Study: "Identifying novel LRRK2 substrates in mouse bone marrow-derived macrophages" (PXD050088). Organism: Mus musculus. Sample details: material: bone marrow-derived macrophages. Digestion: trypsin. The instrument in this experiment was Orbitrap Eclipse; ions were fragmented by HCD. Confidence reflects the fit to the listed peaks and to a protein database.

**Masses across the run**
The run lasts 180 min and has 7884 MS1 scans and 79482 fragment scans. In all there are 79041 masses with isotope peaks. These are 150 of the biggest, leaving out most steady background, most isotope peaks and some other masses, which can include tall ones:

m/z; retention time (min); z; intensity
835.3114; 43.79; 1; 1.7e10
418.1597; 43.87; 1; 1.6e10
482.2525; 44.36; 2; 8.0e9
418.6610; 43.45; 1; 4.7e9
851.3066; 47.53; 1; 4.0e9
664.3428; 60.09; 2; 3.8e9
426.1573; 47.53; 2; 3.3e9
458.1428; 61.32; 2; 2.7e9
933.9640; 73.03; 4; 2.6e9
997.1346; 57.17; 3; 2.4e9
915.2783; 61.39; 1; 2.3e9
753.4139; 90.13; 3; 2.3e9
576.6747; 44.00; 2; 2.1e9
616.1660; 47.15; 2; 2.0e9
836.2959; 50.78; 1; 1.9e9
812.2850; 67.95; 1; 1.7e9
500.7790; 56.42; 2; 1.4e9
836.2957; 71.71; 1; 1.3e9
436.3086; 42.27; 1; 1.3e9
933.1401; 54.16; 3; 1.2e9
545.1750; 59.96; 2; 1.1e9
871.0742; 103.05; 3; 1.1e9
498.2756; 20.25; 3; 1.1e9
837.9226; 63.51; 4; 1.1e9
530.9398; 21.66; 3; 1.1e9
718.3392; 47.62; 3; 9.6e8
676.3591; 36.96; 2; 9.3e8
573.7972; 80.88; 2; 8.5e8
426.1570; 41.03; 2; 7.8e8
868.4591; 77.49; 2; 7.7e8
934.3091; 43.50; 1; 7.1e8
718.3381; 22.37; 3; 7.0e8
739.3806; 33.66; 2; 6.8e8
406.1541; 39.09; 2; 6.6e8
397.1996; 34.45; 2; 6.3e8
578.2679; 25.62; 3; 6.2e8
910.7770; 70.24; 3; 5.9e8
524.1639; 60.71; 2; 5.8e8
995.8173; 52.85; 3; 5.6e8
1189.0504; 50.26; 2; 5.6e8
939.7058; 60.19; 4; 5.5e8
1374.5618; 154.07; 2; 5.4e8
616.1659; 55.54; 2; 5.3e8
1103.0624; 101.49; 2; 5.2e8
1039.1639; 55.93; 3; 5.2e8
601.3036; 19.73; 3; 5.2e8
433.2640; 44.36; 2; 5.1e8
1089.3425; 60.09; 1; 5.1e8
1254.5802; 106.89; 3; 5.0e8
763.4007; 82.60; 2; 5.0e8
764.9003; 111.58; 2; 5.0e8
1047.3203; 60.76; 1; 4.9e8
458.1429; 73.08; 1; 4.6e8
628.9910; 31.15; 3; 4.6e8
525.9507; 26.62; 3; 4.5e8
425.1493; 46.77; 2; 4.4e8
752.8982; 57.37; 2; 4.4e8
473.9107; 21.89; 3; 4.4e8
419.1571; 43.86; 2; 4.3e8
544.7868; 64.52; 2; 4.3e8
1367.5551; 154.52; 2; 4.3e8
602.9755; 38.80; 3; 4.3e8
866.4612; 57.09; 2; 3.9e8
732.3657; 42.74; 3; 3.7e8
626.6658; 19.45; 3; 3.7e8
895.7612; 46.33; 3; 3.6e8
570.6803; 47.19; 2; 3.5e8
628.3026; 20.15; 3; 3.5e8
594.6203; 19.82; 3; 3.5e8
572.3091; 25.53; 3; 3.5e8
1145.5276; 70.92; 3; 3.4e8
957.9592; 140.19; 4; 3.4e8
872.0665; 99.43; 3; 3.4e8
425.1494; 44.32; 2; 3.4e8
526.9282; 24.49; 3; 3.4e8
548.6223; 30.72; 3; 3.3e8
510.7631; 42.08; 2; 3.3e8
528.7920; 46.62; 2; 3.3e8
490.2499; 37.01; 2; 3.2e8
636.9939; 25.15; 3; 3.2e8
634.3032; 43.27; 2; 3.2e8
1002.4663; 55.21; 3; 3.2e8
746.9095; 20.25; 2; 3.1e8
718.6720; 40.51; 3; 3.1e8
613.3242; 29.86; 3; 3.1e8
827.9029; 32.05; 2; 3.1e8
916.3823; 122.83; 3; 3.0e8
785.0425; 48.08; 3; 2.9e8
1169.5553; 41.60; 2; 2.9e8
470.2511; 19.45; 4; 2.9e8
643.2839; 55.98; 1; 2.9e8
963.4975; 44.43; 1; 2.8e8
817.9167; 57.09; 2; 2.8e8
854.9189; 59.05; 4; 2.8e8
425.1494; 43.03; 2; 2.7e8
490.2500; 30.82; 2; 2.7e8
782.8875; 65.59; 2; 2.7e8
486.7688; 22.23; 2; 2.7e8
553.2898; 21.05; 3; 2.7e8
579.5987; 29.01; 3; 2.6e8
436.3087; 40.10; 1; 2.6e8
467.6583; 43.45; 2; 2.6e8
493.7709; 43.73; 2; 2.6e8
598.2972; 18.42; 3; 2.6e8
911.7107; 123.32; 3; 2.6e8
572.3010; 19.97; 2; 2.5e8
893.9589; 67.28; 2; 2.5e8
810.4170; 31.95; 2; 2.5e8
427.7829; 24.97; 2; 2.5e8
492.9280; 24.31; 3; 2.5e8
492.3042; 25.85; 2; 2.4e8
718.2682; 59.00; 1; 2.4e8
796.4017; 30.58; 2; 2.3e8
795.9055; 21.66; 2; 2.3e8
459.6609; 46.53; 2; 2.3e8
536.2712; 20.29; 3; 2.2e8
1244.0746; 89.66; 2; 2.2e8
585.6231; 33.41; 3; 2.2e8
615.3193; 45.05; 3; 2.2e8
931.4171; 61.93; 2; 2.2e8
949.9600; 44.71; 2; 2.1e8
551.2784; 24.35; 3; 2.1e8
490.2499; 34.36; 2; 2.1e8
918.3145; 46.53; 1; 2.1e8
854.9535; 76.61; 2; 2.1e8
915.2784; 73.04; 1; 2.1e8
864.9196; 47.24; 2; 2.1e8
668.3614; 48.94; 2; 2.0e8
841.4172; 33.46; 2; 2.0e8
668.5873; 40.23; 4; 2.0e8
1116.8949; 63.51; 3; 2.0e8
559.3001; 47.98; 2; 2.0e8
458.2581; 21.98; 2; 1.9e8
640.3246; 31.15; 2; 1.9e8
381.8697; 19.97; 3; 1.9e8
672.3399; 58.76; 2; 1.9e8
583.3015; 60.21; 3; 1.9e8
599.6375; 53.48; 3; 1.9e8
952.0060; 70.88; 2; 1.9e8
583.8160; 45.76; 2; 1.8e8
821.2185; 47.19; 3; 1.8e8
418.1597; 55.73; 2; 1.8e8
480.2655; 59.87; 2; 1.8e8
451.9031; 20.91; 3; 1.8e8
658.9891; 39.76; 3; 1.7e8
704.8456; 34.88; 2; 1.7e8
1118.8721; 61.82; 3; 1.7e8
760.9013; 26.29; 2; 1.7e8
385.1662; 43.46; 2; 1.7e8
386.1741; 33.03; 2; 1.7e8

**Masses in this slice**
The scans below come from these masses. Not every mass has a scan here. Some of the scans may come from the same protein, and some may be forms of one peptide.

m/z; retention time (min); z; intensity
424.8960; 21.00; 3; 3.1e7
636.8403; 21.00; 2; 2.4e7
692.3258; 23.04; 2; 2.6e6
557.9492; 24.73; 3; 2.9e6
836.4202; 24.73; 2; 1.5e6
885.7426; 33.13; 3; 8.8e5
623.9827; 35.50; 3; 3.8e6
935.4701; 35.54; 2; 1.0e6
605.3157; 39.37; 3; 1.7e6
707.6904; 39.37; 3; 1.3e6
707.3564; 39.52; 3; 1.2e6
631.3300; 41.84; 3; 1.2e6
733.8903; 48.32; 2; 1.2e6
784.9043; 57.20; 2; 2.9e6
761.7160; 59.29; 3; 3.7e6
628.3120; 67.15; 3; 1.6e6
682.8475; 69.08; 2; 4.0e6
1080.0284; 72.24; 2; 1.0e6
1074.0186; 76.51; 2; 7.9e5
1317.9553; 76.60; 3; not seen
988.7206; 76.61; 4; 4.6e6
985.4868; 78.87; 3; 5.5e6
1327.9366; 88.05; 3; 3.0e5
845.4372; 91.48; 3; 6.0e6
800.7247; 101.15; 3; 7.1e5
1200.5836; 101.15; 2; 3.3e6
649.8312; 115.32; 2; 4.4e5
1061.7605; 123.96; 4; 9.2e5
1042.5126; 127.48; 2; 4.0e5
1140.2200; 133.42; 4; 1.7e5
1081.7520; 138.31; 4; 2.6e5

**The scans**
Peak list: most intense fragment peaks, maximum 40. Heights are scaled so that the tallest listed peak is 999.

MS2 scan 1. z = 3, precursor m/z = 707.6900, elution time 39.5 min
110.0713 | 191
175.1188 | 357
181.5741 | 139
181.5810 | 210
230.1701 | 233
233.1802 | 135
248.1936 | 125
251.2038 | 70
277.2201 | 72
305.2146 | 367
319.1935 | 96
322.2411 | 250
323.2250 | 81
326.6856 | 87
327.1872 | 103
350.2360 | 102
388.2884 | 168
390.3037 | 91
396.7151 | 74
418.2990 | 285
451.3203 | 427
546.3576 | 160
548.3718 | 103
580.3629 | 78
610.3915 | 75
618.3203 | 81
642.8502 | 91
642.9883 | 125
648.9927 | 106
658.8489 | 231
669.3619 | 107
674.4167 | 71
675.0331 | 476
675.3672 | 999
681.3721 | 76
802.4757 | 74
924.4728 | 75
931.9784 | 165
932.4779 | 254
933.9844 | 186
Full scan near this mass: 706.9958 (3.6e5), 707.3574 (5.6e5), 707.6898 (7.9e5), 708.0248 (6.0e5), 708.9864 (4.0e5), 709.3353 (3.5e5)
Interpretation: [TMTpro]-IQQQLGEEAS[Phospho]PRSHR at M+1
Conf.: very likely, 95%
Explained peaks: 110.0713 [Imm-H], 175.1188 [y1], 305.2146 [intact tag], 326.6856 [y5++], 327.1872 [y5++ isotope], 390.3037 [a1], 396.7151 [y7-H3PO4++], 418.2990 [b1], 546.3576 [b2], 674.4167 [b3], 802.4757 [b4]

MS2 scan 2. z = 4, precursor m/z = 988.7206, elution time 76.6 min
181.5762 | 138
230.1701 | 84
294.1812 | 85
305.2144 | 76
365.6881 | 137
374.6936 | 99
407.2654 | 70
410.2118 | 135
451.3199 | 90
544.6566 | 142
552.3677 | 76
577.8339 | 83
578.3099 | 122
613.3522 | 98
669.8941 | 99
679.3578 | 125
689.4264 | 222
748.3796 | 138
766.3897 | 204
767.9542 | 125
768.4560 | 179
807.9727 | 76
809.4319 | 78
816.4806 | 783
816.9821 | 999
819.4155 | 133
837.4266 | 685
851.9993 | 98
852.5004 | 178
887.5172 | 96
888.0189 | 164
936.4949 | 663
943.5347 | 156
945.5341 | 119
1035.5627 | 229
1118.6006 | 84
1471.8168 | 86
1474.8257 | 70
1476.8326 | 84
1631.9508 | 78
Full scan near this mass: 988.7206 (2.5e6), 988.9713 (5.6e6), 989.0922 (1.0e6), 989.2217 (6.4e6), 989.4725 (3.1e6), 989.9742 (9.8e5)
Interpretation: [TMTpro]-GSETSAVVT[Phospho]EEDDDDEDAAPPVIAPRPDHTK[TMTpro]
Conf.: near certain, 99%
Explained peaks: 294.1812 [int PPV], 305.2144 [intact tag], 407.2654 [int PPVI], 451.3199 [y1], 544.6566 [y12+++], 552.3677 [y2], 577.8339 [y7++], 578.3099 [b3], 613.3522 [y8++], 669.8941 [y9++], 679.3578 [b4], 689.4264 [y3], 748.3796 [b5-H2O], 766.3897 [b5], 767.9542 [y11++], 768.4560 [y11++ isotope], 807.9727 [y12-NH3++], 809.4319 [a6], 816.4806 [y12++], 816.9821 [y12++ isotope], 819.4155 [b6-H2O], 837.4266 [b6], 851.9993 [y13++], 852.5004 [y13++ isotope], 887.5172 [y14++], 888.0189 [y14++ isotope], 936.4949 [b7], 1035.5627 [b8], 1118.6006 [b9-H3PO4], 1631.9508 [y12]

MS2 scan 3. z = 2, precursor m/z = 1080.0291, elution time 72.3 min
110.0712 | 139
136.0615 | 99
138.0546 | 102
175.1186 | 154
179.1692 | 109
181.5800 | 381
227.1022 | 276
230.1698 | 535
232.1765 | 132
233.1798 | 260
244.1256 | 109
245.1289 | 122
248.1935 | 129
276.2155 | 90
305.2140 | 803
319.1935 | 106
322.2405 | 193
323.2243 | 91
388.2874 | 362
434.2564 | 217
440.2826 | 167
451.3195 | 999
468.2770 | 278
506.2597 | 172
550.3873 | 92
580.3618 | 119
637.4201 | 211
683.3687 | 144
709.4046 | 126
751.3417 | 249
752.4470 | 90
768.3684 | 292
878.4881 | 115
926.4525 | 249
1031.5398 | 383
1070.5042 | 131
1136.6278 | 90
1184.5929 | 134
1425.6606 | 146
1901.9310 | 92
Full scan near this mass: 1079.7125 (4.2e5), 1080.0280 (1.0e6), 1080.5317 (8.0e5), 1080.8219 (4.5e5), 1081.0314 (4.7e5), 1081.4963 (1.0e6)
Interpretation: [TMTpro]-YSGAQDSGIGS[Phospho]DSVK[TMTpro]
Conf.: near certain, 98%
Explained peaks: 305.2140 [intact tag], 440.2826 [a1], 451.3195 [y1], 468.2770 [b1], 550.3873 [y2], 637.4201 [y3], 683.3687 [b4], 752.4470 [y4], 878.4881 [y6-H3PO4], 926.4525 [b6], 1070.5042 [b8]

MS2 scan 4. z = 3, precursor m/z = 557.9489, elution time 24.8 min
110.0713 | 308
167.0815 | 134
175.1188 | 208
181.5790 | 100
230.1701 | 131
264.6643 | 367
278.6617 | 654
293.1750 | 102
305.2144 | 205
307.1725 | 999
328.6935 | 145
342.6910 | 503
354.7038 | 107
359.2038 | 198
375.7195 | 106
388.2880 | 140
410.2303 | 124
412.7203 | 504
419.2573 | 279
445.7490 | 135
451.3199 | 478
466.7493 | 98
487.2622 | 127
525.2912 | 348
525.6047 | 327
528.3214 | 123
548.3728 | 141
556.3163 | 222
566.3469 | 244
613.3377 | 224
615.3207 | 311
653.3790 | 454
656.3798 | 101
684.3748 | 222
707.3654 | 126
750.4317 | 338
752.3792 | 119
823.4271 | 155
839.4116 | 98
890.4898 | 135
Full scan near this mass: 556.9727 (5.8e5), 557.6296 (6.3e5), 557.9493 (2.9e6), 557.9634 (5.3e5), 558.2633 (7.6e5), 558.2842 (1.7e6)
Interpretation: [TMTpro]-GGHGAAS[Phospho]PSDK[TMTpro]
Conf.: near certain, 99%
Explained peaks: 110.0713 [Imm-H], 278.6617 [b3++], 305.2144 [intact tag], 307.1725 [b4++], 342.6910 [b5++], 375.7195 [y4++], 410.2303 [y5-H3PO4++], 412.7203 [b7-H3PO4++], 419.2573 [b2], 445.7490 [y6-H3PO4++], 451.3199 [y1], 525.2912 [precursor-H3PO4+++], 528.3214 [a3], 556.3163 [b3], 566.3469 [y2], 613.3377 [b4], 653.3790 [y3], 656.3798 [a5], 684.3748 [b5], 750.4317 [y4], 890.4898 [y6-H3PO4]

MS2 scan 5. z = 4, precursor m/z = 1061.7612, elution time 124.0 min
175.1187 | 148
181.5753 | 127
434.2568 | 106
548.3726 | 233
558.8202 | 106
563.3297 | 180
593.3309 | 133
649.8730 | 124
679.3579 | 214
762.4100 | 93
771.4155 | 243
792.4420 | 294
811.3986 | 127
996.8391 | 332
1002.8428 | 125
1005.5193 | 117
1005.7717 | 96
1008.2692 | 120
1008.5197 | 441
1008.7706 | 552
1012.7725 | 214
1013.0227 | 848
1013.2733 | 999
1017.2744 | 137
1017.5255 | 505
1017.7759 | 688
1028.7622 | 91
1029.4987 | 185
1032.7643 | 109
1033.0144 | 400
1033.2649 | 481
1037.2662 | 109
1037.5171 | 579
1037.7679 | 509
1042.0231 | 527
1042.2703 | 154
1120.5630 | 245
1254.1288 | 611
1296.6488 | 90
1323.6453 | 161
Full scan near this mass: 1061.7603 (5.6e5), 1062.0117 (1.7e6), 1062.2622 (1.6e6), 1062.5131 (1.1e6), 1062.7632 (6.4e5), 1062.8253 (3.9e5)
Interpretation: [TMTpro]-ESSAIPARS[Phospho]LSSS[Phospho]PQAQPPRPAELSDEEVAELFQR
Conf.: likely, 70%
Runners-up: [TMTpro]-ESSAIPARS[Phospho]LS[Phospho]SSPQAQPPRPAELSDEEVAELFQR (long shot, 5%); [TMTpro]-ESSAIPARS[Phospho]LSS[Phospho]SPQAQPPRPAELSDEEVAELFQR (long shot, 5%)
Explained peaks (top candidate): 175.1187 [y1], 434.2568 [b1], 558.8202 [b8++], 563.3297 [y4], 593.3309 [b9-H3PO4++], 649.8730 [b10-H3PO4++], 679.3579 [b4], 792.4420 [b5], 1033.0144 [y18-H2O++], 1037.2662 [precursor-H3PO4++++], 1042.0231 [y18++], 1120.5630 [y9], 1254.1288 [y22++]

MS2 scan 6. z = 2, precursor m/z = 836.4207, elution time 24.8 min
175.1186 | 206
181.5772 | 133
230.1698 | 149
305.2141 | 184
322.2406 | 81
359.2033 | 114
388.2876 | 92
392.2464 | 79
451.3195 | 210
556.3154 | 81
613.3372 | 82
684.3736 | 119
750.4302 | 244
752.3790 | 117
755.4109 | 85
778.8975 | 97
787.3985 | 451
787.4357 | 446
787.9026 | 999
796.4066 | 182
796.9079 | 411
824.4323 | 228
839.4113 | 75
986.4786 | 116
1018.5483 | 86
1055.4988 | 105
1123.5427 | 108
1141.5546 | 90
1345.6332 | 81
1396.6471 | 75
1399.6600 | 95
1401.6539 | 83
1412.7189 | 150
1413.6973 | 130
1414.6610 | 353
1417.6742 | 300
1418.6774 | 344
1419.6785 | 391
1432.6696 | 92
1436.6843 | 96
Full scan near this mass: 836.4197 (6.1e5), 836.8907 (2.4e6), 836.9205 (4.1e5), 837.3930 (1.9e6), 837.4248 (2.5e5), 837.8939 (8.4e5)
Same neutral mass as scan 4, in a different charge state and at about the same time. Shared peaks include scan 4's b3, b4, b5, y1 and y4.
Interpretation: [TMTpro]-GGHGAAS[Phospho]PSDK[TMTpro]
Conf.: near certain, 99%
Explained peaks: 305.2141 [intact tag], 451.3195 [y1], 556.3154 [b3], 613.3372 [b4], 684.3736 [b5], 750.4302 [y4], 755.4109 [b6], 787.4357 [precursor-H3PO4++], 824.4323 [b7-H3PO4], 1018.5483 [y8-H3PO4], 1123.5427 [b10-H3PO4]

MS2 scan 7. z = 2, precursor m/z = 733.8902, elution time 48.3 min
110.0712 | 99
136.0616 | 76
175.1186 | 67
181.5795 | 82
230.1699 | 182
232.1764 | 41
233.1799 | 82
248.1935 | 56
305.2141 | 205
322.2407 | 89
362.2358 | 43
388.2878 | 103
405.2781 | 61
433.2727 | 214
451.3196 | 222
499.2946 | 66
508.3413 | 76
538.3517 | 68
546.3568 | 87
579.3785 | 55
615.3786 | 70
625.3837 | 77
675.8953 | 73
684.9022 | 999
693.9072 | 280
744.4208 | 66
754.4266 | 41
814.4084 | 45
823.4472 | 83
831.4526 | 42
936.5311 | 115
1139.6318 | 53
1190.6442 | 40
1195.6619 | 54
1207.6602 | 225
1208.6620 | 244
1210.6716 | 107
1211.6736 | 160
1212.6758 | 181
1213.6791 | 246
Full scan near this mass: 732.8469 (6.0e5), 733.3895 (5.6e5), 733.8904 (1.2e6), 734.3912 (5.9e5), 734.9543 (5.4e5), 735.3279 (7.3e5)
Interpretation: [TMTpro]-QLS[Phospho]ESSK[TMTpro]
Conf.: toss-up, 50%
Runners-up: [TMTpro]-QIS[Phospho]ESSK[TMTpro] (toss-up, 50%)
Explained peaks (top candidate): 305.2141 [intact tag], 405.2781 [a1], 433.2727 [b1], 451.3196 [y1], 538.3517 [y2], 546.3568 [b2], 615.3786 [b3-H3PO4], 625.3837 [y3], 684.9022 [precursor-H3PO4++], 744.4208 [b4-H3PO4], 754.4266 [y4], 823.4472 [y5-H3PO4], 831.4526 [b5-H3PO4], 936.5311 [y6-H3PO4]

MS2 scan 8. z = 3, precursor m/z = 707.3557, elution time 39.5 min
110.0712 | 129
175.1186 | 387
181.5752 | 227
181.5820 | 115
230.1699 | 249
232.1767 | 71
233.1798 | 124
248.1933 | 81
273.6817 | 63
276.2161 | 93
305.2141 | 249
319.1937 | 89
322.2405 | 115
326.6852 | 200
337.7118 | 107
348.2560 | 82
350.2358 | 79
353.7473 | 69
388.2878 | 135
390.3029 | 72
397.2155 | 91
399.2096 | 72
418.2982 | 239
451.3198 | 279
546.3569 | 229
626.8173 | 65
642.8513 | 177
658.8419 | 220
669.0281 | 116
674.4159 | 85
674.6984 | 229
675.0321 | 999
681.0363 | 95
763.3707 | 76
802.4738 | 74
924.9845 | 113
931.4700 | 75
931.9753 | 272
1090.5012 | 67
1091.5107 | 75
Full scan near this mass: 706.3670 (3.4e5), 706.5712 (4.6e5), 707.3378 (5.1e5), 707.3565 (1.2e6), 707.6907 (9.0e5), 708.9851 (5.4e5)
Interpretation: [TMTpro]-IQQQLGEEAS[Phospho]PRSHR
Conf.: near certain, 99%
Explained peaks: 110.0712 [Imm-H], 175.1186 [y1], 305.2141 [intact tag], 326.6852 [y5++], 390.3029 [a1], 399.2096 [y3], 418.2982 [b1], 546.3569 [b2], 674.4159 [b3], 674.6984 [precursor-H3PO4+++], 802.4738 [b4]

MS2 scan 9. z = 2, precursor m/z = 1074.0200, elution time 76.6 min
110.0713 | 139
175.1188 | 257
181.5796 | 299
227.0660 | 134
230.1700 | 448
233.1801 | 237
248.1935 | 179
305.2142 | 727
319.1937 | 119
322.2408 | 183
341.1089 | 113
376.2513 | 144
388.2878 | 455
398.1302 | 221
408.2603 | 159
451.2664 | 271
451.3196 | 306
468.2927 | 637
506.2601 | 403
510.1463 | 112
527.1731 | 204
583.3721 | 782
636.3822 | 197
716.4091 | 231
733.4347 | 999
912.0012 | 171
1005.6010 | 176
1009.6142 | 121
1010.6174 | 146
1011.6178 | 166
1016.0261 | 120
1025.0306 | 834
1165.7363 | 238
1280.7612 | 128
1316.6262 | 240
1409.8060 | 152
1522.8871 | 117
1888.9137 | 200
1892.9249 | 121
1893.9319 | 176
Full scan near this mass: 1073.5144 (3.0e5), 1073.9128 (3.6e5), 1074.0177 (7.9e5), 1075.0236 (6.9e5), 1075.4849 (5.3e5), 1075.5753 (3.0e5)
Interpretation: [Acetyl]-S[Phospho]DNGELEDK[TMTpro]PPAPPVR
Conf.: near certain, 99%
Explained peaks: 175.1188 [y1], 227.0660 [b2-H3PO4], 305.2142 [intact tag], 341.1089 [b3-H3PO4], 398.1302 [b4-H3PO4], 451.2664 [y4-NH3], 468.2927 [y4], 527.1731 [b5-H3PO4], 583.3721 [y8++], 636.3822 [y6], 716.4091 [y7-NH3], 733.4347 [y7], 912.0012 [y14++], 1025.0306 [precursor-H3PO4++], 1165.7363 [y8], 1280.7612 [y9], 1316.6262 [b9-H3PO4], 1409.8060 [y10], 1522.8871 [y11]

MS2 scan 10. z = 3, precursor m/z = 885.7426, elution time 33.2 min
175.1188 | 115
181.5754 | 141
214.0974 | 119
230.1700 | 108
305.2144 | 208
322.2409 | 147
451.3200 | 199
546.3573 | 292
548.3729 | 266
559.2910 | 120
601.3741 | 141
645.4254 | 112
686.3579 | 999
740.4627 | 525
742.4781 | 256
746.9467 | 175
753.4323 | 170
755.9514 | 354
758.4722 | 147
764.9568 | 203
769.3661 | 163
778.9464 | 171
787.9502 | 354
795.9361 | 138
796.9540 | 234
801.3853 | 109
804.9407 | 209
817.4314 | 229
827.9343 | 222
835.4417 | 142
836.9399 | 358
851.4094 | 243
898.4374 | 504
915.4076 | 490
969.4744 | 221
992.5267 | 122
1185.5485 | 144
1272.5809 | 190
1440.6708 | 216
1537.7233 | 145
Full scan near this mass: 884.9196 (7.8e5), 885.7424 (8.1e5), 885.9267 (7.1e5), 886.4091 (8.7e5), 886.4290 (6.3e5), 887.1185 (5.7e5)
Interpretation: [TMTpro]-RAS[Phospho]TASC[Carbamidomethyl]PPASSEAPDGPTNAAR
Conf.: toss-up, 40%
Runners-up: [TMTpro]-RASTAS[Phospho]C[Carbamidomethyl]PPASSEAPDGPTNAAR (long shot, 35%); [TMTpro]-RAST[Phospho]ASC[Carbamidomethyl]PPASSEAPDGPTNAAR (long shot, 15%)
Explained peaks (top candidate): 175.1188 [y1], 305.2144 [intact tag], 559.2910 [b8-H3PO4++], 601.3741 [b3-H3PO4], 686.3579 [y7], 769.3661 [y16++], 801.3853 [y8], 898.4374 [y9], 969.4744 [y10], 1185.5485 [y12], 1272.5809 [y13], 1440.6708 [y15], 1537.7233 [y16]

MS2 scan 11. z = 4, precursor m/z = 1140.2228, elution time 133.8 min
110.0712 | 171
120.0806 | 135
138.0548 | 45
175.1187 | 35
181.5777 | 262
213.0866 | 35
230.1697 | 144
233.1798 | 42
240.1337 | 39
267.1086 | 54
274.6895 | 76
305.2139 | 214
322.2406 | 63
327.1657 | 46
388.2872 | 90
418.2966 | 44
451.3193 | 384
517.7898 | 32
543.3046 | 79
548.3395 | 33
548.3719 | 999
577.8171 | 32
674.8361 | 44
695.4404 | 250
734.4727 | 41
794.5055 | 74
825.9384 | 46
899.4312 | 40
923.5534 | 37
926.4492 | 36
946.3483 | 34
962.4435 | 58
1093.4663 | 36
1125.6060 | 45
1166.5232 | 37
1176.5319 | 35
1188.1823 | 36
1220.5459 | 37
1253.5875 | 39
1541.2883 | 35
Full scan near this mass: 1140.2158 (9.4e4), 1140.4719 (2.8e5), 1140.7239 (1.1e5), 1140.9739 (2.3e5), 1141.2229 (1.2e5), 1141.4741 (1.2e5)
Interpretation: [TMTpro]-M[Oxidation]QNIARDS[Phospho]ENS[Phospho]S[Phospho]EEEFFDAHEGFSDSDEVFPK[TMTpro]
Conf.: toss-up, 45%
Runners-up: [TMTpro]-M[Oxidation]QNIARDS[Phospho]ENS[Phospho]SEEEFFDAHEGFS[Phospho]DSDEVFPK[TMTpro] (long shot, 10%); [TMTpro]-M[Oxidation]QNIARDS[Phospho]ENSS[Phospho]EEEFFDAHEGFS[Phospho]DSDEVFPK[TMTpro] (long shot, 10%); [TMTpro]-M[Oxidation]QNIARDSENS[Phospho]S[Phospho]EEEFFDAHEGFS[Phospho]DSDEVFPK[TMTpro] (long shot, 10%)
Explained peaks (top candidate): 110.0712 [Imm-H], 120.0806 [Imm-F], 267.1086 [int HE], 274.6895 [y2++], 305.2139 [intact tag], 451.3193 [y1], 517.7898 [b6++], 548.3719 [y2], 695.4404 [y3], 794.5055 [y4], 899.4312 [y13++], 923.5534 [y5], 1125.6060 [y7]

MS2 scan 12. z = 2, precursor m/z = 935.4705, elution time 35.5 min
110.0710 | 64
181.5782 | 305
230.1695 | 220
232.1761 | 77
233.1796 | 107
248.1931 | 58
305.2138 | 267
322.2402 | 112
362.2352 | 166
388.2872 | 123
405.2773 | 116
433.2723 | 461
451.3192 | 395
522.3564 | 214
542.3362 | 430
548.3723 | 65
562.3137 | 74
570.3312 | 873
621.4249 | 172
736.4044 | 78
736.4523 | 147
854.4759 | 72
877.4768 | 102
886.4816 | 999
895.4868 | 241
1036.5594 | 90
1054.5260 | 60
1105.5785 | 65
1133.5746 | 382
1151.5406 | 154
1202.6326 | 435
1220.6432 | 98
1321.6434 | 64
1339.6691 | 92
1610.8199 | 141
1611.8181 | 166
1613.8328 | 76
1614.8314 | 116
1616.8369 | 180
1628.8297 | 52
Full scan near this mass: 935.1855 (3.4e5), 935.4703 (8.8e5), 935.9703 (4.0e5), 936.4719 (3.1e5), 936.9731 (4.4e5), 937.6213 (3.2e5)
Interpretation: [TMTpro]-GAHPS[Phospho]GGADDVAK[TMTpro]
Conf.: near certain, 99%
Explained peaks: 110.0710 [Imm-H], 305.2138 [intact tag], 362.2352 [b1], 405.2773 [a2], 433.2723 [b2], 451.3192 [y1], 522.3564 [y2], 542.3362 [a3], 570.3312 [b3], 621.4249 [y3], 736.4044 [b5-H3PO4], 736.4523 [y4], 886.4816 [precursor-H3PO4++], 1036.5594 [y8], 1105.5785 [y9-H3PO4], 1151.5406 [b10-H3PO4], 1202.6326 [y10-H3PO4], 1321.6434 [b12-H3PO4]

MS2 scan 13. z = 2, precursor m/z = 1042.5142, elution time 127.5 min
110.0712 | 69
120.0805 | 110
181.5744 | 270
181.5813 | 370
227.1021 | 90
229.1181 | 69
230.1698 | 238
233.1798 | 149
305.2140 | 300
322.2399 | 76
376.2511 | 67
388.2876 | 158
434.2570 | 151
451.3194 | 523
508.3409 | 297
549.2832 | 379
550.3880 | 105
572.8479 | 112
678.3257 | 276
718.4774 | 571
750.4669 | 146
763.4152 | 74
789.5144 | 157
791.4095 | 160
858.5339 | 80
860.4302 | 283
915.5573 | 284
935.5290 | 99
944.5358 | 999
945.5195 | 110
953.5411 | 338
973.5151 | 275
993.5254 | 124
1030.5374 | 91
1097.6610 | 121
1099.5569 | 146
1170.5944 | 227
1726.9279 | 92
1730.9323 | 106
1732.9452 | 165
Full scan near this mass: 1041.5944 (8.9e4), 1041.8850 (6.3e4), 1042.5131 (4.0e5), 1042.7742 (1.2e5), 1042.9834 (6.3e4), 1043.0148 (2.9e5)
Interpretation: [TMTpro]-EDELS[Phospho]IGS[Phospho]APLGK[TMTpro]
Conf.: near certain, 99%
Explained peaks: 305.2140 [intact tag], 434.2570 [b1], 451.3194 [y1], 508.3409 [y2], 549.2832 [b2], 678.3257 [b3], 718.4774 [y4], 763.4152 [a4], 789.5144 [y5], 791.4095 [b4], 858.5339 [y6-H3PO4], 860.4302 [b5-H3PO4], 915.5573 [y7-H3PO4], 973.5151 [b6-H3PO4], 993.5254 [precursor-H3PO4++], 1030.5374 [b7-H3PO4]

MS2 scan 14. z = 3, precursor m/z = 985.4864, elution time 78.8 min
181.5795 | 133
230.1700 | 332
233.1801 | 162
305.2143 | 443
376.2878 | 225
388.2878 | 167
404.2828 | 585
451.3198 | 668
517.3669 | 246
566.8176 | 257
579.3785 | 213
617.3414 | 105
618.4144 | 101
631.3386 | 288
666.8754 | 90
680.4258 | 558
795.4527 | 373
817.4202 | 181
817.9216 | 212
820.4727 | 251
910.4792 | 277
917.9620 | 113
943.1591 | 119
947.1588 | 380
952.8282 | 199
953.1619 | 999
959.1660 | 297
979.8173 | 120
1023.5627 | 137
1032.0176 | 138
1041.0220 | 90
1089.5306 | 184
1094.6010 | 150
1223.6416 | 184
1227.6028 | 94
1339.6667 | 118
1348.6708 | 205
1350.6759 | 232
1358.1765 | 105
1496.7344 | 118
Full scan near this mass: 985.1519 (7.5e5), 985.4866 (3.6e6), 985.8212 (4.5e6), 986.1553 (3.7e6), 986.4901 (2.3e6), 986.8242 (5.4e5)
Interpretation: [TMTpro]-VITSDRSS[Phospho]EVGTDEALDDTQK[TMTpro]
Conf.: likely, 65%
Runners-up: [TMTpro]-VITSDRS[Phospho]SEVGTDEALDDTQK[TMTpro] (long shot, 35%)
Explained peaks (top candidate): 305.2143 [intact tag], 376.2878 [a1], 404.2828 [b1], 451.3198 [y1], 517.3669 [b2], 566.8176 [b8-H3PO4++], 579.3785 [y2], 618.4144 [b3], 631.3386 [b9-H3PO4++], 680.4258 [y3], 795.4527 [y4], 817.4202 [b13-H3PO4++], 817.9216 [b13-H3PO4++ isotope], 820.4727 [b5], 910.4792 [y5], 952.8282 [precursor-H3PO4+++], 979.8173 [precursor-NH3+++], 1023.5627 [y6], 1094.6010 [y7], 1223.6416 [y8], 1496.7344 [y11]

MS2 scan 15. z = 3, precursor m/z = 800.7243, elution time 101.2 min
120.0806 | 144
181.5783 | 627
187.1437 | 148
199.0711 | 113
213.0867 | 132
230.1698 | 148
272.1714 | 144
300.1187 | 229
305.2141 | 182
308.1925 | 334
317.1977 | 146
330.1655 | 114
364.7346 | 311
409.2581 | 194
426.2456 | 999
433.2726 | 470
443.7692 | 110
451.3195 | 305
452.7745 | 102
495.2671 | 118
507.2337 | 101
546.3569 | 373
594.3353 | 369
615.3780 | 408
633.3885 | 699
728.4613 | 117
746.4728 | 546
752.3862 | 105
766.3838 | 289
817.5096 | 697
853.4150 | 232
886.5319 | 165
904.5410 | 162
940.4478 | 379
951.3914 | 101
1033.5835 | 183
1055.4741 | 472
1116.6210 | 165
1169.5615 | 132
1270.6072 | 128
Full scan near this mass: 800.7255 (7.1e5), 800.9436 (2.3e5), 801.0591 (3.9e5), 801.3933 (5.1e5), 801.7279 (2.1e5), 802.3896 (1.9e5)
Interpretation: [TMTpro]-QISLASETLDSSGDVS[Phospho]PGPR
Conf.: near certain, 99%
Explained peaks: 272.1714 [y2], 305.2141 [intact tag], 330.1655 [int TLD], 426.2456 [y4], 433.2726 [b1], 495.2671 [y5-H3PO4], 546.3569 [b2], 594.3353 [y6-H3PO4], 615.3780 [b3-H2O], 633.3885 [b3], 728.4613 [b4-H2O], 746.4728 [b4], 766.3838 [y8-H3PO4], 817.5096 [b5], 853.4150 [y9-H3PO4], 886.5319 [b6-H2O], 904.5410 [b6], 940.4478 [y10-H3PO4], 951.3914 [y9], 1033.5835 [b7], 1055.4741 [y11-H3PO4], 1116.6210 [b8-H2O]

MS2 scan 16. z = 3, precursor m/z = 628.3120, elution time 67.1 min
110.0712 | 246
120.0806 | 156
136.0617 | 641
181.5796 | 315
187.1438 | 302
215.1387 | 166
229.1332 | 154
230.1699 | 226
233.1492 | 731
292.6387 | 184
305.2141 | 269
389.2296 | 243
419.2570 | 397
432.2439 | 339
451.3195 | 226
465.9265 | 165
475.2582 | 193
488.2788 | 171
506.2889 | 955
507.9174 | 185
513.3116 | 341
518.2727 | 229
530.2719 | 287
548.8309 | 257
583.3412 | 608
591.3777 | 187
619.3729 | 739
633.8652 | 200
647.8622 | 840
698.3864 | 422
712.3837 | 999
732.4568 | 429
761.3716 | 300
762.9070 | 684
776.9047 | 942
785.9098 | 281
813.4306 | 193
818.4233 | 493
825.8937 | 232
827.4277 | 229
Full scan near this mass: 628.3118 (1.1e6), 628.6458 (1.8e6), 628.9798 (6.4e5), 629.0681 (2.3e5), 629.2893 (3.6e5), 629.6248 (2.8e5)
Interpretation: [TMTpro]-NSLLHRAS[Phospho]EEETI
Conf.: near certain, 99%
Explained peaks: 110.0712 [Imm-H], 215.1387 [y2-H2O], 233.1492 [y2], 305.2141 [intact tag], 419.2570 [b1], 488.2788 [b2-H2O], 506.2889 [b2], 513.3116 [b6++], 548.8309 [b7++], 583.3412 [b8-H3PO4++], 591.3777 [a3], 619.3729 [b3], 647.8622 [b9-H3PO4++], 712.3837 [b10-H3PO4++], 732.4568 [b4], 761.3716 [b10++], 776.9047 [b11-H3PO4++], 825.8937 [b11++], 827.4277 [b12-H3PO4++]

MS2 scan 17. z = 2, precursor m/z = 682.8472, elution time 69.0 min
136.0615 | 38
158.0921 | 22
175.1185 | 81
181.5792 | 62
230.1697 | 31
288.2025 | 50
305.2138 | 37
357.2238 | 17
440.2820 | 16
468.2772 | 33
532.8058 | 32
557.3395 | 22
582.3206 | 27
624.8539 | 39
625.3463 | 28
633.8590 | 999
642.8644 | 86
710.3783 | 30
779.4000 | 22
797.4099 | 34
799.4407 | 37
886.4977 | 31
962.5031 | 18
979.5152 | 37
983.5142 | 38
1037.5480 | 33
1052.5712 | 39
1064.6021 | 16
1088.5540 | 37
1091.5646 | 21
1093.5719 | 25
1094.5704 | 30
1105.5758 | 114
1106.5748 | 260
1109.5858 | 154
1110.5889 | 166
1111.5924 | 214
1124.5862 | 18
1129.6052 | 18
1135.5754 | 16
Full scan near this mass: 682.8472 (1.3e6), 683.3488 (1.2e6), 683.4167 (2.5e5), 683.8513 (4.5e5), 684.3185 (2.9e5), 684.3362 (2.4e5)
Interpretation: [TMTpro]-YNQSIS[Phospho]LR
Conf.: near certain, 98%
Explained peaks: 158.0921 [y1-NH3], 175.1185 [y1], 288.2025 [y2], 305.2138 [intact tag], 357.2238 [y3-H3PO4], 440.2820 [a1], 468.2772 [b1], 557.3395 [y5-H3PO4], 582.3206 [b2], 633.8590 [precursor-H3PO4++], 710.3783 [b3], 779.4000 [b4-H2O], 797.4099 [b4], 799.4407 [y7-H3PO4], 979.5152 [b6-H3PO4]

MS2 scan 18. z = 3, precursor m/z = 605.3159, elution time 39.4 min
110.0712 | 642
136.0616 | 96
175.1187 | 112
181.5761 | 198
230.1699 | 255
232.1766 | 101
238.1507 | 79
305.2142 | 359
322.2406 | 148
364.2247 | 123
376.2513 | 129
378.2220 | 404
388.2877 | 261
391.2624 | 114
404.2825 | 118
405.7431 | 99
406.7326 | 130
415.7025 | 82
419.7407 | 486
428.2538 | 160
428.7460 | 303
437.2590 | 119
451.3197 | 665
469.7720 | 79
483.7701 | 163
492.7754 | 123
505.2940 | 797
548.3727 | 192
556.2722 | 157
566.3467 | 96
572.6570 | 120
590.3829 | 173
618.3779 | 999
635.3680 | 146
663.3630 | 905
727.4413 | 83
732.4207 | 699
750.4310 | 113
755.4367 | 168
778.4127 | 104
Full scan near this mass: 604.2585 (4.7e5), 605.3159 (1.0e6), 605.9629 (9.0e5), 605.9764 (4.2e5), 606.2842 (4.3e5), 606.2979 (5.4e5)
Interpretation: [TMTpro]-AEIHTQPS[Phospho]DK[TMTpro]
Conf.: very likely, 90%
Runners-up: [TMTpro]-AEIHT[Phospho]QPSDK[TMTpro] (long shot, 10%)
Explained peaks (top candidate): 110.0712 [Imm-H], 305.2142 [intact tag], 376.2513 [b1], 378.2220 [b4++], 415.7025 [y4++], 419.7407 [b5-H2O++], 428.7460 [b5++], 451.3197 [y1], 483.7701 [b6-H2O++], 492.7754 [b6++], 505.2940 [b2], 566.3467 [y2], 572.6570 [precursor-H3PO4+++], 590.3829 [a3], 618.3779 [b3], 635.3680 [y3-H3PO4], 727.4413 [a4], 732.4207 [y4-H3PO4], 755.4367 [b4]

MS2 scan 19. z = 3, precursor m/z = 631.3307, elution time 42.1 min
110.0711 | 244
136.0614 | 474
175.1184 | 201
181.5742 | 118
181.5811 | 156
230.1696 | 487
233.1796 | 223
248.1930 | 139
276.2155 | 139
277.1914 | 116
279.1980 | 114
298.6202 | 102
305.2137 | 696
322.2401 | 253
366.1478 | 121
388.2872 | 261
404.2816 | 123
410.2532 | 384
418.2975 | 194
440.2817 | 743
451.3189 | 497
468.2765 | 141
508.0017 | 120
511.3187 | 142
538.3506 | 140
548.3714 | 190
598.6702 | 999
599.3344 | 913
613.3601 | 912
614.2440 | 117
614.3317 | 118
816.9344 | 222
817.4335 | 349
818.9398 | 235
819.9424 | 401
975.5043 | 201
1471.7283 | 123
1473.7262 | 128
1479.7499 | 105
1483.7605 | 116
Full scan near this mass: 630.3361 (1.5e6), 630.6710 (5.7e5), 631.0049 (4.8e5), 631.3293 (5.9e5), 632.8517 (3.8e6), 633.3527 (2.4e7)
Interpretation: [TMTpro]-GGEGTSLS[Phospho]PRDK[TMTpro]
Conf.: toss-up, 55%
Runners-up: [TMTpro]-GGEGT[Phospho]SLSPRDK[TMTpro] (long shot, 20%); [TMTpro]-GGEGTS[Phospho]LSPRDK[TMTpro] (long shot, 15%)
Explained peaks (top candidate): 305.2137 [intact tag], 410.2532 [y4++], 451.3189 [y1], 598.6702 [precursor-H3PO4+++], 975.5043 [b8-H3PO4], 1473.7262 [y10]

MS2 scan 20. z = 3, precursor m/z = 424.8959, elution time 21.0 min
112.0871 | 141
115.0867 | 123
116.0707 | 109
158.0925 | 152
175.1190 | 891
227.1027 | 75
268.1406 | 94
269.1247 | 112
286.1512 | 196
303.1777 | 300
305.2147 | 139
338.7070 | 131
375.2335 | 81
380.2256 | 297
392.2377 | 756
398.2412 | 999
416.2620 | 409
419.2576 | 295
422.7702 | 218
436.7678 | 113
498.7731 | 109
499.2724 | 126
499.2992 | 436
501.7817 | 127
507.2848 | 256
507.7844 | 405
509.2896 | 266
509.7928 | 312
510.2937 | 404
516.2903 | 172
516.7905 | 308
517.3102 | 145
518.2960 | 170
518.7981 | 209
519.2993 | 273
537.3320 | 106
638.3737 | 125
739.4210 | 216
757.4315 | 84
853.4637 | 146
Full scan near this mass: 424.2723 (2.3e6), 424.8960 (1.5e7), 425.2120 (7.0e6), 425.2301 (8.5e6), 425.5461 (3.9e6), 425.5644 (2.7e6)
Interpretation: [TMTpro]-NTRT[Phospho]IQR
Conf.: likely, 75%
Runners-up: [TMTpro]-NT[Phospho]RTIQR (long shot, 25%)
Explained peaks (top candidate): 112.0871 [Imm-R-NH3], 158.0925 [y1-NH3], 175.1190 [y1], 286.1512 [y2-NH3], 303.1777 [y2], 305.2147 [intact tag], 338.7070 [b3++], 380.2256 [b4-H3PO4++], 392.2377 [precursor-H3PO4+++], 416.2620 [y3], 419.2576 [b1], 436.7678 [b5-H3PO4++], 499.2992 [y4-H3PO4]

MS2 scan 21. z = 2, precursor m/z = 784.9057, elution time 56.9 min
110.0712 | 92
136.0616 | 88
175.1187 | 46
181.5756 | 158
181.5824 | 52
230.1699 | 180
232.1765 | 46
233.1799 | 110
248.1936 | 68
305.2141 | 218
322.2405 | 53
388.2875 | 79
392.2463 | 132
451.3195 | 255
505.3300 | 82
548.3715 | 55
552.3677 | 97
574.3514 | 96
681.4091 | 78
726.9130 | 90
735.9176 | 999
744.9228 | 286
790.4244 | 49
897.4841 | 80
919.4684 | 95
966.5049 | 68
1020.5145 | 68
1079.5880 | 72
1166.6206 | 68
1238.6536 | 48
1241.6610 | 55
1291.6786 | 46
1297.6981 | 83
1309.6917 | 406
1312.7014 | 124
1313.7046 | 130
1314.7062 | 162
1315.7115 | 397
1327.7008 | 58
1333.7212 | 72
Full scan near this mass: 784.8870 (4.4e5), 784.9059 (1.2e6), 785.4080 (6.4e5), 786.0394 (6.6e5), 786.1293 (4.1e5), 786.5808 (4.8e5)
Interpretation: [TMTpro]-SLS[Phospho]SEETK[TMTpro]
Conf.: near certain, 98%
Explained peaks: 305.2141 [intact tag], 392.2463 [b1], 451.3195 [y1], 505.3300 [b2], 552.3677 [y2], 574.3514 [b3-H3PO4], 681.4091 [y3], 735.9176 [precursor-H3PO4++], 790.4244 [b5-H3PO4], 897.4841 [y5], 919.4684 [b6-H3PO4], 966.5049 [y6-H3PO4], 1020.5145 [b7-H3PO4], 1079.5880 [y7-H3PO4]

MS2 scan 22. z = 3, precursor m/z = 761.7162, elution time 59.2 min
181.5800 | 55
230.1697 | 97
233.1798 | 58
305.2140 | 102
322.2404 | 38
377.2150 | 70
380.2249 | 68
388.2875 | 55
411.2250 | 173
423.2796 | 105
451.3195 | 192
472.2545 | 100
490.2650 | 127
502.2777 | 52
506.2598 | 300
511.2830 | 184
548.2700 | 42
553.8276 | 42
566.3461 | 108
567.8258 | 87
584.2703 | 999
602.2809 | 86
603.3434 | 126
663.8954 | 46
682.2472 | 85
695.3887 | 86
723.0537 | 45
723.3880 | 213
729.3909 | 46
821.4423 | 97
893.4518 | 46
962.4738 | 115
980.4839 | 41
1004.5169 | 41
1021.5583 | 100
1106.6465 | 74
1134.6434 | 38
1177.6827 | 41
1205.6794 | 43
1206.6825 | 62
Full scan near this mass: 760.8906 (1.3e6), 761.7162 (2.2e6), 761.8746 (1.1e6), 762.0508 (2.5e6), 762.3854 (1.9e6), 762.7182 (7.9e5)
Interpretation: [TMTpro]-RASSDLSIASS[Phospho]EEDK[TMTpro]
Conf.: likely, 75%
Runners-up: [TMTpro]-RASSDLSIAS[Phospho]SEEDK[TMTpro] (long shot, 25%)
Explained peaks (top candidate): 305.2140 [intact tag], 411.2250 [b5++], 451.3195 [y1], 502.2777 [b7-H2O++], 511.2830 [b7++], 566.3461 [y2], 567.8258 [b8++], 603.3434 [b9++], 695.3887 [y3], 821.4423 [b5], 893.4518 [y5-H3PO4], 980.4839 [y6-H3PO4], 1021.5583 [b7], 1106.6465 [a8], 1134.6434 [b8], 1177.6827 [a9], 1205.6794 [b9], 1206.6825 [b9 isotope]

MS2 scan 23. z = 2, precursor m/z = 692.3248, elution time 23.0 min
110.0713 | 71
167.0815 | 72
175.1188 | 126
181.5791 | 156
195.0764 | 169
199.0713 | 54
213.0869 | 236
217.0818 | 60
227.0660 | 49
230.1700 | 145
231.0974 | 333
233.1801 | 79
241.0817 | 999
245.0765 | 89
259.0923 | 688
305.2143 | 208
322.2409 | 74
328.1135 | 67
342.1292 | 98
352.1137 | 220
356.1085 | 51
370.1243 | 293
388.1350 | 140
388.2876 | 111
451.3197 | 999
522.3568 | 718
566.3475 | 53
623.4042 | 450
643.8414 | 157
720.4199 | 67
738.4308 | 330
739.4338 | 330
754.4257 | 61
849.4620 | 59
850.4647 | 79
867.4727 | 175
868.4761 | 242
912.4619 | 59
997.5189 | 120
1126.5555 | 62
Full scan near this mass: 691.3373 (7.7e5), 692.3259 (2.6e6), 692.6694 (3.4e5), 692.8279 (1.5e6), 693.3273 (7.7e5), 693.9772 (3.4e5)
Interpretation: [Acetyl]-DTEEESAEK[TMTpro]
Conf.: very likely, 90%
Runners-up: [Acetyl]-DTEEESEAK[TMTpro] (long shot, 5%)
Explained peaks (top candidate): 199.0713 [int ES-H2O], 217.0818 [int ES], 231.0974 [a2], 241.0817 [b2-H2O], 259.0923 [b2], 305.2143 [intact tag], 370.1243 [b3-H2O], 388.1350 [b3], 451.3197 [y1], 720.4199 [y4-H2O], 738.4308 [y4], 849.4620 [y5-H2O], 867.4727 [y5]

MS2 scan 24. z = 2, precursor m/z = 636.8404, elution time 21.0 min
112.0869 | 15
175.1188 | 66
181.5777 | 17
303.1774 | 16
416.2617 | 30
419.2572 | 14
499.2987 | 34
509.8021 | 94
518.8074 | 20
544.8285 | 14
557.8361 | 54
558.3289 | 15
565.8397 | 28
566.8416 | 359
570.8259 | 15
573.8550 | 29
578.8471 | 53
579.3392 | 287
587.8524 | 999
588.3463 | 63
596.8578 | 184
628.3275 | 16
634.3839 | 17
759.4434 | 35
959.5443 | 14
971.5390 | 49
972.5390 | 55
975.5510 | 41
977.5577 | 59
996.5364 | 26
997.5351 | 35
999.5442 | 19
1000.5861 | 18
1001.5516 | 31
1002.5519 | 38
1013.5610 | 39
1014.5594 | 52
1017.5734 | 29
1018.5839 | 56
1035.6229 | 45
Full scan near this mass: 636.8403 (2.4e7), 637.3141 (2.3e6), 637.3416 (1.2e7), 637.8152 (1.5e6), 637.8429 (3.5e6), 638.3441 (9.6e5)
Interpretation: [TMTpro]-NTRT[Phospho]IQR
Conf.: very likely, 85%
Runners-up: [TMTpro]-NT[Phospho]RTIQR (long shot, 10%)
Explained peaks (top candidate): 112.0869 [Imm-R-NH3], 175.1188 [y1], 303.1774 [y2], 416.2617 [y3], 419.2572 [b1], 499.2987 [y4-H3PO4], 587.8524 [precursor-H3PO4++], 628.3275 [precursor-NH3++], 759.4434 [b4-H3PO4], 1000.5861 [b6-H3PO4]

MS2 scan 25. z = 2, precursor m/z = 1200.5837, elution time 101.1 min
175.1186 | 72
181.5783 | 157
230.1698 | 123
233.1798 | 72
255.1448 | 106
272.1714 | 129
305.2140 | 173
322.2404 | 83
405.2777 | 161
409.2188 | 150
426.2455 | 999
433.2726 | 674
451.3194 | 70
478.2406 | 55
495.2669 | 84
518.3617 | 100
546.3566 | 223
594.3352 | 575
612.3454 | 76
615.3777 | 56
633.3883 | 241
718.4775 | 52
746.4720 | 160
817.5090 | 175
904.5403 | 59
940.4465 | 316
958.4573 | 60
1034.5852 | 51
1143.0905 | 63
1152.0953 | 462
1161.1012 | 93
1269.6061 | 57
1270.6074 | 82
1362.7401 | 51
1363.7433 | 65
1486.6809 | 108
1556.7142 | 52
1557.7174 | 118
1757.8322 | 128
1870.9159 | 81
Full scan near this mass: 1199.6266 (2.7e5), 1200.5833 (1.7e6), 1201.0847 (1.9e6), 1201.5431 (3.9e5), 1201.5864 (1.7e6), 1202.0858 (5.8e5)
Same neutral mass as scan 15, in a different charge state and at about the same time. Recurring here: scan 15's b1, b2, b3, b4, b5, b6, y2 and y4.
Interpretation: [TMTpro]-QISLASETLDSSGDVS[Phospho]PGPR
Conf.: very likely, 95%
Explained peaks: 175.1186 [y1], 255.1448 [y2-NH3], 272.1714 [y2], 305.2140 [intact tag], 405.2777 [a1], 409.2188 [y4-NH3], 426.2455 [y4], 433.2726 [b1], 495.2669 [y5-H3PO4], 518.3617 [a2], 546.3566 [b2], 594.3352 [y6-H3PO4], 615.3777 [b3-H2O], 633.3883 [b3], 718.4775 [a4], 746.4720 [b4], 817.5090 [b5], 904.5403 [b6], 940.4465 [y10-H3PO4], 1269.6061 [y13-H3PO4], 1270.6074 [y13-H3PO4 isotope], 1362.7401 [b10], 1363.7433 [b10 isotope], 1556.7142 [y16-H3PO4]

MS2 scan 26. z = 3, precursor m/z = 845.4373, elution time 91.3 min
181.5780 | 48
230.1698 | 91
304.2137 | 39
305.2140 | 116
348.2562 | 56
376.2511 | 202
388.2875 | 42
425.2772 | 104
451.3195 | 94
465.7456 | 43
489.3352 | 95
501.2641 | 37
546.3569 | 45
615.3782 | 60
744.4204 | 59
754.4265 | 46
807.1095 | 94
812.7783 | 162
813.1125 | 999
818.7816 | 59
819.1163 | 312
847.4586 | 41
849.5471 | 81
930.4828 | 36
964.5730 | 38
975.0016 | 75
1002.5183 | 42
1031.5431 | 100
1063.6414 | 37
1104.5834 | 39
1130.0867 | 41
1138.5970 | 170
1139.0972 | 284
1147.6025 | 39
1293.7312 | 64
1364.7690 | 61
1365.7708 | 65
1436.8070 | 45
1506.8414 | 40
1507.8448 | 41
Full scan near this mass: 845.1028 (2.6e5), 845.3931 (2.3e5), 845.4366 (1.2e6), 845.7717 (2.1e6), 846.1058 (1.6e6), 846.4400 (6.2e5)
Interpretation: [TMTpro]-ALGS[Phospho]EGEAAATEVDLERK[TMTpro]
Conf.: near certain, 99%
Explained peaks: 304.2137 [y2++], 305.2140 [intact tag], 348.2562 [a1], 376.2511 [b1], 425.2772 [y4++], 451.3195 [y1], 489.3352 [b2], 546.3569 [b3], 615.3782 [b4-H3PO4], 744.4204 [b5-H3PO4], 812.7783 [precursor-H3PO4+++], 849.5471 [y4], 930.4828 [b7-H3PO4], 964.5730 [y5], 1063.6414 [y6], 1293.7312 [y8], 1364.7690 [y9], 1365.7708 [y9 isotope], 1506.8414 [y11], 1507.8448 [y11 isotope]

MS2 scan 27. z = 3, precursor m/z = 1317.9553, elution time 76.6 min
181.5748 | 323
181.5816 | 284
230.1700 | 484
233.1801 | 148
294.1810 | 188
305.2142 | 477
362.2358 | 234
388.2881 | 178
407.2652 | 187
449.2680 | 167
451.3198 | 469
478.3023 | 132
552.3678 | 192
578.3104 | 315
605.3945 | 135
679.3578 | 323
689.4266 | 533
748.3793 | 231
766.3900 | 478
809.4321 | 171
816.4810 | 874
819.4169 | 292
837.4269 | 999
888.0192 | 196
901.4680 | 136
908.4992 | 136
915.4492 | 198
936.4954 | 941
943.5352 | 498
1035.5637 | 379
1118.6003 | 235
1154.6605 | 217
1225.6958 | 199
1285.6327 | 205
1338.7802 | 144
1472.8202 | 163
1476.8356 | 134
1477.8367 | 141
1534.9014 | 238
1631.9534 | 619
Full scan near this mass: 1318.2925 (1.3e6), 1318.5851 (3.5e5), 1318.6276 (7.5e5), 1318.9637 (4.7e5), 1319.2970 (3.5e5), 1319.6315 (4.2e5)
Same neutral mass as scan 2, in a different charge state and at about the same time. The peaks in common include that scan's b6, b7, b8, y1, y2, y3, y12 and y12++.
Interpretation: [TMTpro]-GSETSAVVT[Phospho]EEDDDDEDAAPPVIAPRPDHTK[TMTpro]
Conf.: near certain, 99%
Explained peaks: 294.1810 [int PPV], 305.2142 [intact tag], 362.2358 [b1], 407.2652 [int PPVI], 449.2680 [b2], 451.3198 [y1], 478.3023 [int PPVIA], 552.3678 [y2], 578.3104 [b3], 679.3578 [b4], 689.4266 [y3], 748.3793 [b5-H2O], 766.3900 [b5], 809.4321 [a6], 816.4810 [y12++], 819.4169 [b6-H2O], 837.4269 [b6], 908.4992 [a7], 936.4954 [b7], 1035.5637 [b8], 1118.6003 [b9-H3PO4], 1154.6605 [y7], 1225.6958 [y8], 1338.7802 [y9], 1534.9014 [y11], 1631.9534 [y12]

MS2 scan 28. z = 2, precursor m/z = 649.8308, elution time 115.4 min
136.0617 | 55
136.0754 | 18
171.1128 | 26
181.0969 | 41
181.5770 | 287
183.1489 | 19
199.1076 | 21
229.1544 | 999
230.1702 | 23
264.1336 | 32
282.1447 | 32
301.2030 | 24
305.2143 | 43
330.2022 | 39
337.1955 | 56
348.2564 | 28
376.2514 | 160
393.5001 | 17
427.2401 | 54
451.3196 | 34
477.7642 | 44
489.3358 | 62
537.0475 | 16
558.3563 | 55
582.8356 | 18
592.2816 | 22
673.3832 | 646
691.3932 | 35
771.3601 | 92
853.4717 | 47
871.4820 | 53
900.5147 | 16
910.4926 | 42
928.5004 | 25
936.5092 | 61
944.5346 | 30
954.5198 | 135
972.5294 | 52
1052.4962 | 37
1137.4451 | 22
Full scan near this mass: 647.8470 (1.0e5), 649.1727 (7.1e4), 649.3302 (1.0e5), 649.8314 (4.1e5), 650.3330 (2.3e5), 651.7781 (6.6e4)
Interpretation: [TMTpro]-ALS[Phospho]DPTTPL
Conf.: near certain, 99%
Explained peaks: 171.1128 [int PT-CO], 181.0969 [int PT-H2O], 199.1076 [int PT], 229.1544 [y2], 305.2143 [intact tag], 330.2022 [y3], 348.2564 [a1], 376.2514 [b1], 489.3358 [b2], 558.3563 [b3-H3PO4], 673.3832 [b4-H3PO4], 771.3601 [b4], 871.4820 [b6-H3PO4], 972.5294 [b7-H3PO4], 1052.4962 [b7-H2O]

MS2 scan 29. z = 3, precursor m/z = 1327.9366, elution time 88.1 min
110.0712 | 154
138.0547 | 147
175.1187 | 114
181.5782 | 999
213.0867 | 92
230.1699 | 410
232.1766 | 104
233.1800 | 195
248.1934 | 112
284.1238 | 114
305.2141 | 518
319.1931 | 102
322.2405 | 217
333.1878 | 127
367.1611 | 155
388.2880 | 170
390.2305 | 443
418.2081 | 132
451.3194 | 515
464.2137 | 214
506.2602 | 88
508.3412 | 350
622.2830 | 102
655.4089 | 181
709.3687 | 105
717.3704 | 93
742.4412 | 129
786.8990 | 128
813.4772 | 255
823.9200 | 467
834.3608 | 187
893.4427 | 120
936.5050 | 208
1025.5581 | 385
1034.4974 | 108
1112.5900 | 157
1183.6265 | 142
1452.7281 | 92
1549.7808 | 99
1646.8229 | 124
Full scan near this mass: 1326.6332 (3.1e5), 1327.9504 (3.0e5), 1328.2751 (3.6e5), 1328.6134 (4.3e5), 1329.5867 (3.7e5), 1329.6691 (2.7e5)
Interpretation: [TMTpro]-SSTEARPGTS[Phospho]TAGT[Phospho]PDGPEAPPGPDASPDASFGK[TMTpro] at M+1
Conf.: long shot, 20%
Runners-up: [TMTpro]-SSTEARPGTS[Phospho]T[Phospho]AGTPDGPEAPPGPDASPDASFGK[TMTpro] at M+1 (long shot, 15%); [TMTpro]-SSTEARPGT[Phospho]S[Phospho]TAGTPDGPEAPPGPDASPDASFGK[TMTpro] at M+1 (long shot, 15%); [TMTpro]-SSTEARPGT[Phospho]STAGT[Phospho]PDGPEAPPGPDASPDASFGK[TMTpro] at M+1 (long shot, 15%)
Explained peaks (top candidate): 284.1238 [int GPE], 305.2141 [intact tag], 367.1611 [int PDGP], 451.3194 [y1], 464.2137 [int PPGPD], 508.3412 [y2], 655.4089 [y3], 709.3687 [b4], 742.4412 [y4], 813.4772 [y5], 823.9200 [y14++], 936.5050 [b6], 1025.5581 [y7], 1112.5900 [y8], 1183.6265 [y9], 1452.7281 [y12], 1549.7808 [y13], 1646.8229 [y14]

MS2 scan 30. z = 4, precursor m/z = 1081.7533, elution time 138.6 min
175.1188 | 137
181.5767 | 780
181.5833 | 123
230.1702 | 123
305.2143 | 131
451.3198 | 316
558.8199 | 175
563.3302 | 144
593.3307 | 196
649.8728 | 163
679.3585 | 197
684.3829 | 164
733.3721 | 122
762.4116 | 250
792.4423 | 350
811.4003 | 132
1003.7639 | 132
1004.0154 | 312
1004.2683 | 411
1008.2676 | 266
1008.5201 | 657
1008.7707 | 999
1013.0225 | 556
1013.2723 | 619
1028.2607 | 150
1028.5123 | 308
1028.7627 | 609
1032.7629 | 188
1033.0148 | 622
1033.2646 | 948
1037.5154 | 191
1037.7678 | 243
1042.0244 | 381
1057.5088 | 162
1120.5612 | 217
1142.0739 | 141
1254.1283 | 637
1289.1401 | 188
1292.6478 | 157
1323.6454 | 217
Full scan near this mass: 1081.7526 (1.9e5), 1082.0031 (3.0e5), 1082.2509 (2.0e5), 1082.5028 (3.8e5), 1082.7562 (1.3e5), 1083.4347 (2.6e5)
Interpretation: [TMTpro]-ESSAIPARS[Phospho]LS[Phospho]SS[Phospho]PQAQPPRPAELSDEEVAELFQR
Conf.: likely, 70%
Runners-up: [TMTpro]-ESSAIPARS[Phospho]LSS[Phospho]S[Phospho]PQAQPPRPAELSDEEVAELFQR (long shot, 10%); [TMTpro]-ESSAIPARS[Phospho]LS[Phospho]S[Phospho]SPQAQPPRPAELSDEEVAELFQR (long shot, 5%)
Explained peaks (top candidate): 175.1188 [y1], 305.2143 [intact tag], 558.8199 [b8++], 563.3302 [y4], 593.3307 [b9-H3PO4++], 649.8728 [b10-H3PO4++], 679.3585 [b4], 733.3721 [b11-H3PO4++], 792.4423 [b5], 1033.0148 [y18-H2O++], 1042.0244 [y18++], 1120.5612 [y9], 1254.1283 [y22++]

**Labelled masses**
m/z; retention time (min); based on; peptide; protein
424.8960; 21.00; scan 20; [TMTpro]-NTRT[Phospho]IQR (site uncertain); Slk
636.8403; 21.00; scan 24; [TMTpro]-NTRT[Phospho]IQR (site uncertain); Slk
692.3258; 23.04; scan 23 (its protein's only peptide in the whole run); [Acetyl]-DTEEESAEK[TMTpro]; Cep162 (rests on one peptide)
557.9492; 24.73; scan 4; [TMTpro]-GGHGAAS[Phospho]PSDK[TMTpro]; Ckap4
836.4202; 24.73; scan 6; [TMTpro]-GGHGAAS[Phospho]PSDK[TMTpro]; Ckap4
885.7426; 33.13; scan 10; [TMTpro]-RAS[Phospho]TASC[Carbamidomethyl]PPASSEAPDGPTNAAR (site uncertain); Pitpnm1
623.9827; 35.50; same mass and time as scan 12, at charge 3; [TMTpro]-GAHPS[Phospho]GGADDVAK[TMTpro]; Ckap4
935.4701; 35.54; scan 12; [TMTpro]-GAHPS[Phospho]GGADDVAK[TMTpro]; Ckap4
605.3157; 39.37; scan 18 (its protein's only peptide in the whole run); [TMTpro]-AEIHTQPS[Phospho]DK[TMTpro] (site uncertain); Uncharacterized protein (Q8BR82) (rests on one peptide)
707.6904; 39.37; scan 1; [TMTpro]-IQQQLGEEAS[Phospho]PRSHR at M+1; Arhgef40
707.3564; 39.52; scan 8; [TMTpro]-IQQQLGEEAS[Phospho]PRSHR; Arhgef40
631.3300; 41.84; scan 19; [TMTpro]-GGEGTSLS[Phospho]PRDK[TMTpro] (site uncertain); Arhgef40
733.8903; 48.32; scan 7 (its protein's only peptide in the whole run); [TMTpro]-QLS[Phospho]ESSK[TMTpro] (I or L uncertain); C2cd2 (rests on one peptide)
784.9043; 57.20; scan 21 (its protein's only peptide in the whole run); [TMTpro]-SLS[Phospho]SEETK[TMTpro]; Sra1 (rests on one peptide)
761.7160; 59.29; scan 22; [TMTpro]-RASSDLSIASS[Phospho]EEDK[TMTpro] (site uncertain); Slk
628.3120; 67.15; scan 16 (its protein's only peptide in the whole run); [TMTpro]-NSLLHRAS[Phospho]EEETI; Cnnm4 (rests on one peptide)
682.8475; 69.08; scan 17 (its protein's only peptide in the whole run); [TMTpro]-YNQSIS[Phospho]LR; Xpr1 (rests on one peptide)
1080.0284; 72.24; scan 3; [TMTpro]-YSGAQDSGIGS[Phospho]DSVK[TMTpro]; Vps13b
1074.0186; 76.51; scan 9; [Acetyl]-S[Phospho]DNGELEDK[TMTpro]PPAPPVR; Pak2
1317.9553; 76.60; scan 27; [TMTpro]-GSETSAVVT[Phospho]EEDDDDEDAAPPVIAPRPDHTK[TMTpro]; Pak2
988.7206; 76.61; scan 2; [TMTpro]-GSETSAVVT[Phospho]EEDDDDEDAAPPVIAPRPDHTK[TMTpro]; Pak2
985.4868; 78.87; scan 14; [TMTpro]-VITSDRSS[Phospho]EVGTDEALDDTQK[TMTpro] (site uncertain); Slk
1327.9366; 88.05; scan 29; [TMTpro]-SSTEARPGTS[Phospho]TAGT[Phospho]PDGPEAPPGPDASPDASFGK[TMTpro] at M+1 (only a guess); Pitpnm1, if the peptide is right
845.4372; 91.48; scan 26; [TMTpro]-ALGS[Phospho]EGEAAATEVDLERK[TMTpro]; Slk
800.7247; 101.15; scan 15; [TMTpro]-QISLASETLDSSGDVS[Phospho]PGPR; Arhgef40
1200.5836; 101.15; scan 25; [TMTpro]-QISLASETLDSSGDVS[Phospho]PGPR; Arhgef40
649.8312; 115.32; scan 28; [TMTpro]-ALS[Phospho]DPTTPL; Arhgef40
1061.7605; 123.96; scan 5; [TMTpro]-ESSAIPARS[Phospho]LSSS[Phospho]PQAQPPRPAELSDEEVAELFQR (site uncertain); Gripap1
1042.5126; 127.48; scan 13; [TMTpro]-EDELS[Phospho]IGS[Phospho]APLGK[TMTpro]; Vps13b
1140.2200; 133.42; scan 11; [TMTpro]-M[Oxidation]QNIARDS[Phospho]ENS[Phospho]S[Phospho]EEEFFDAHEGFSDSDEVFPK[TMTpro] (only a guess); Pitpnm1, if the peptide is right
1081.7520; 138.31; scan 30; [TMTpro]-ESSAIPARS[Phospho]LS[Phospho]SS[Phospho]PQAQPPRPAELSDEEVAELFQR (site uncertain); Gripap1

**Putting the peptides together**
- Scans 1, 8, 15, 19, 25 and 28: 4 peptides of Rho guanine nucleotide exchange factor 40 (Arhgef40, Q3UPH7). These scans cover residues 390-401, 950-964, 1457-1476 and 1509-1517 of its 1517 residues.
- Scans 2, 9 and 27: 2 peptides of Serine/threonine-protein kinase PAK 2 (Pak2, Q8CIN4). These scans cover residues 2-17 and 161-191 of its 524 residues.
- Scans 3 and 13: 2 peptides of Intermembrane lipid transfer protein VPS13B (Vps13b, Q80TY5). These scans cover residues 994-1006 and 1762-1776 of its 3993 residues.
- Scans 4, 6 and 12: 2 peptides of Cytoskeleton-associated protein 4 (Ckap4, Q8BMK4). These scans cover residues 11-34 of its 575 residues.
- Scans 14, 20, 22, 24 and 26: 4 peptides of STE20-like serine/threonine-protein kinase (Slk, O54988). These scans cover residues 180-186, 338-352, 536-556 and 663-680 of its 1233 residues.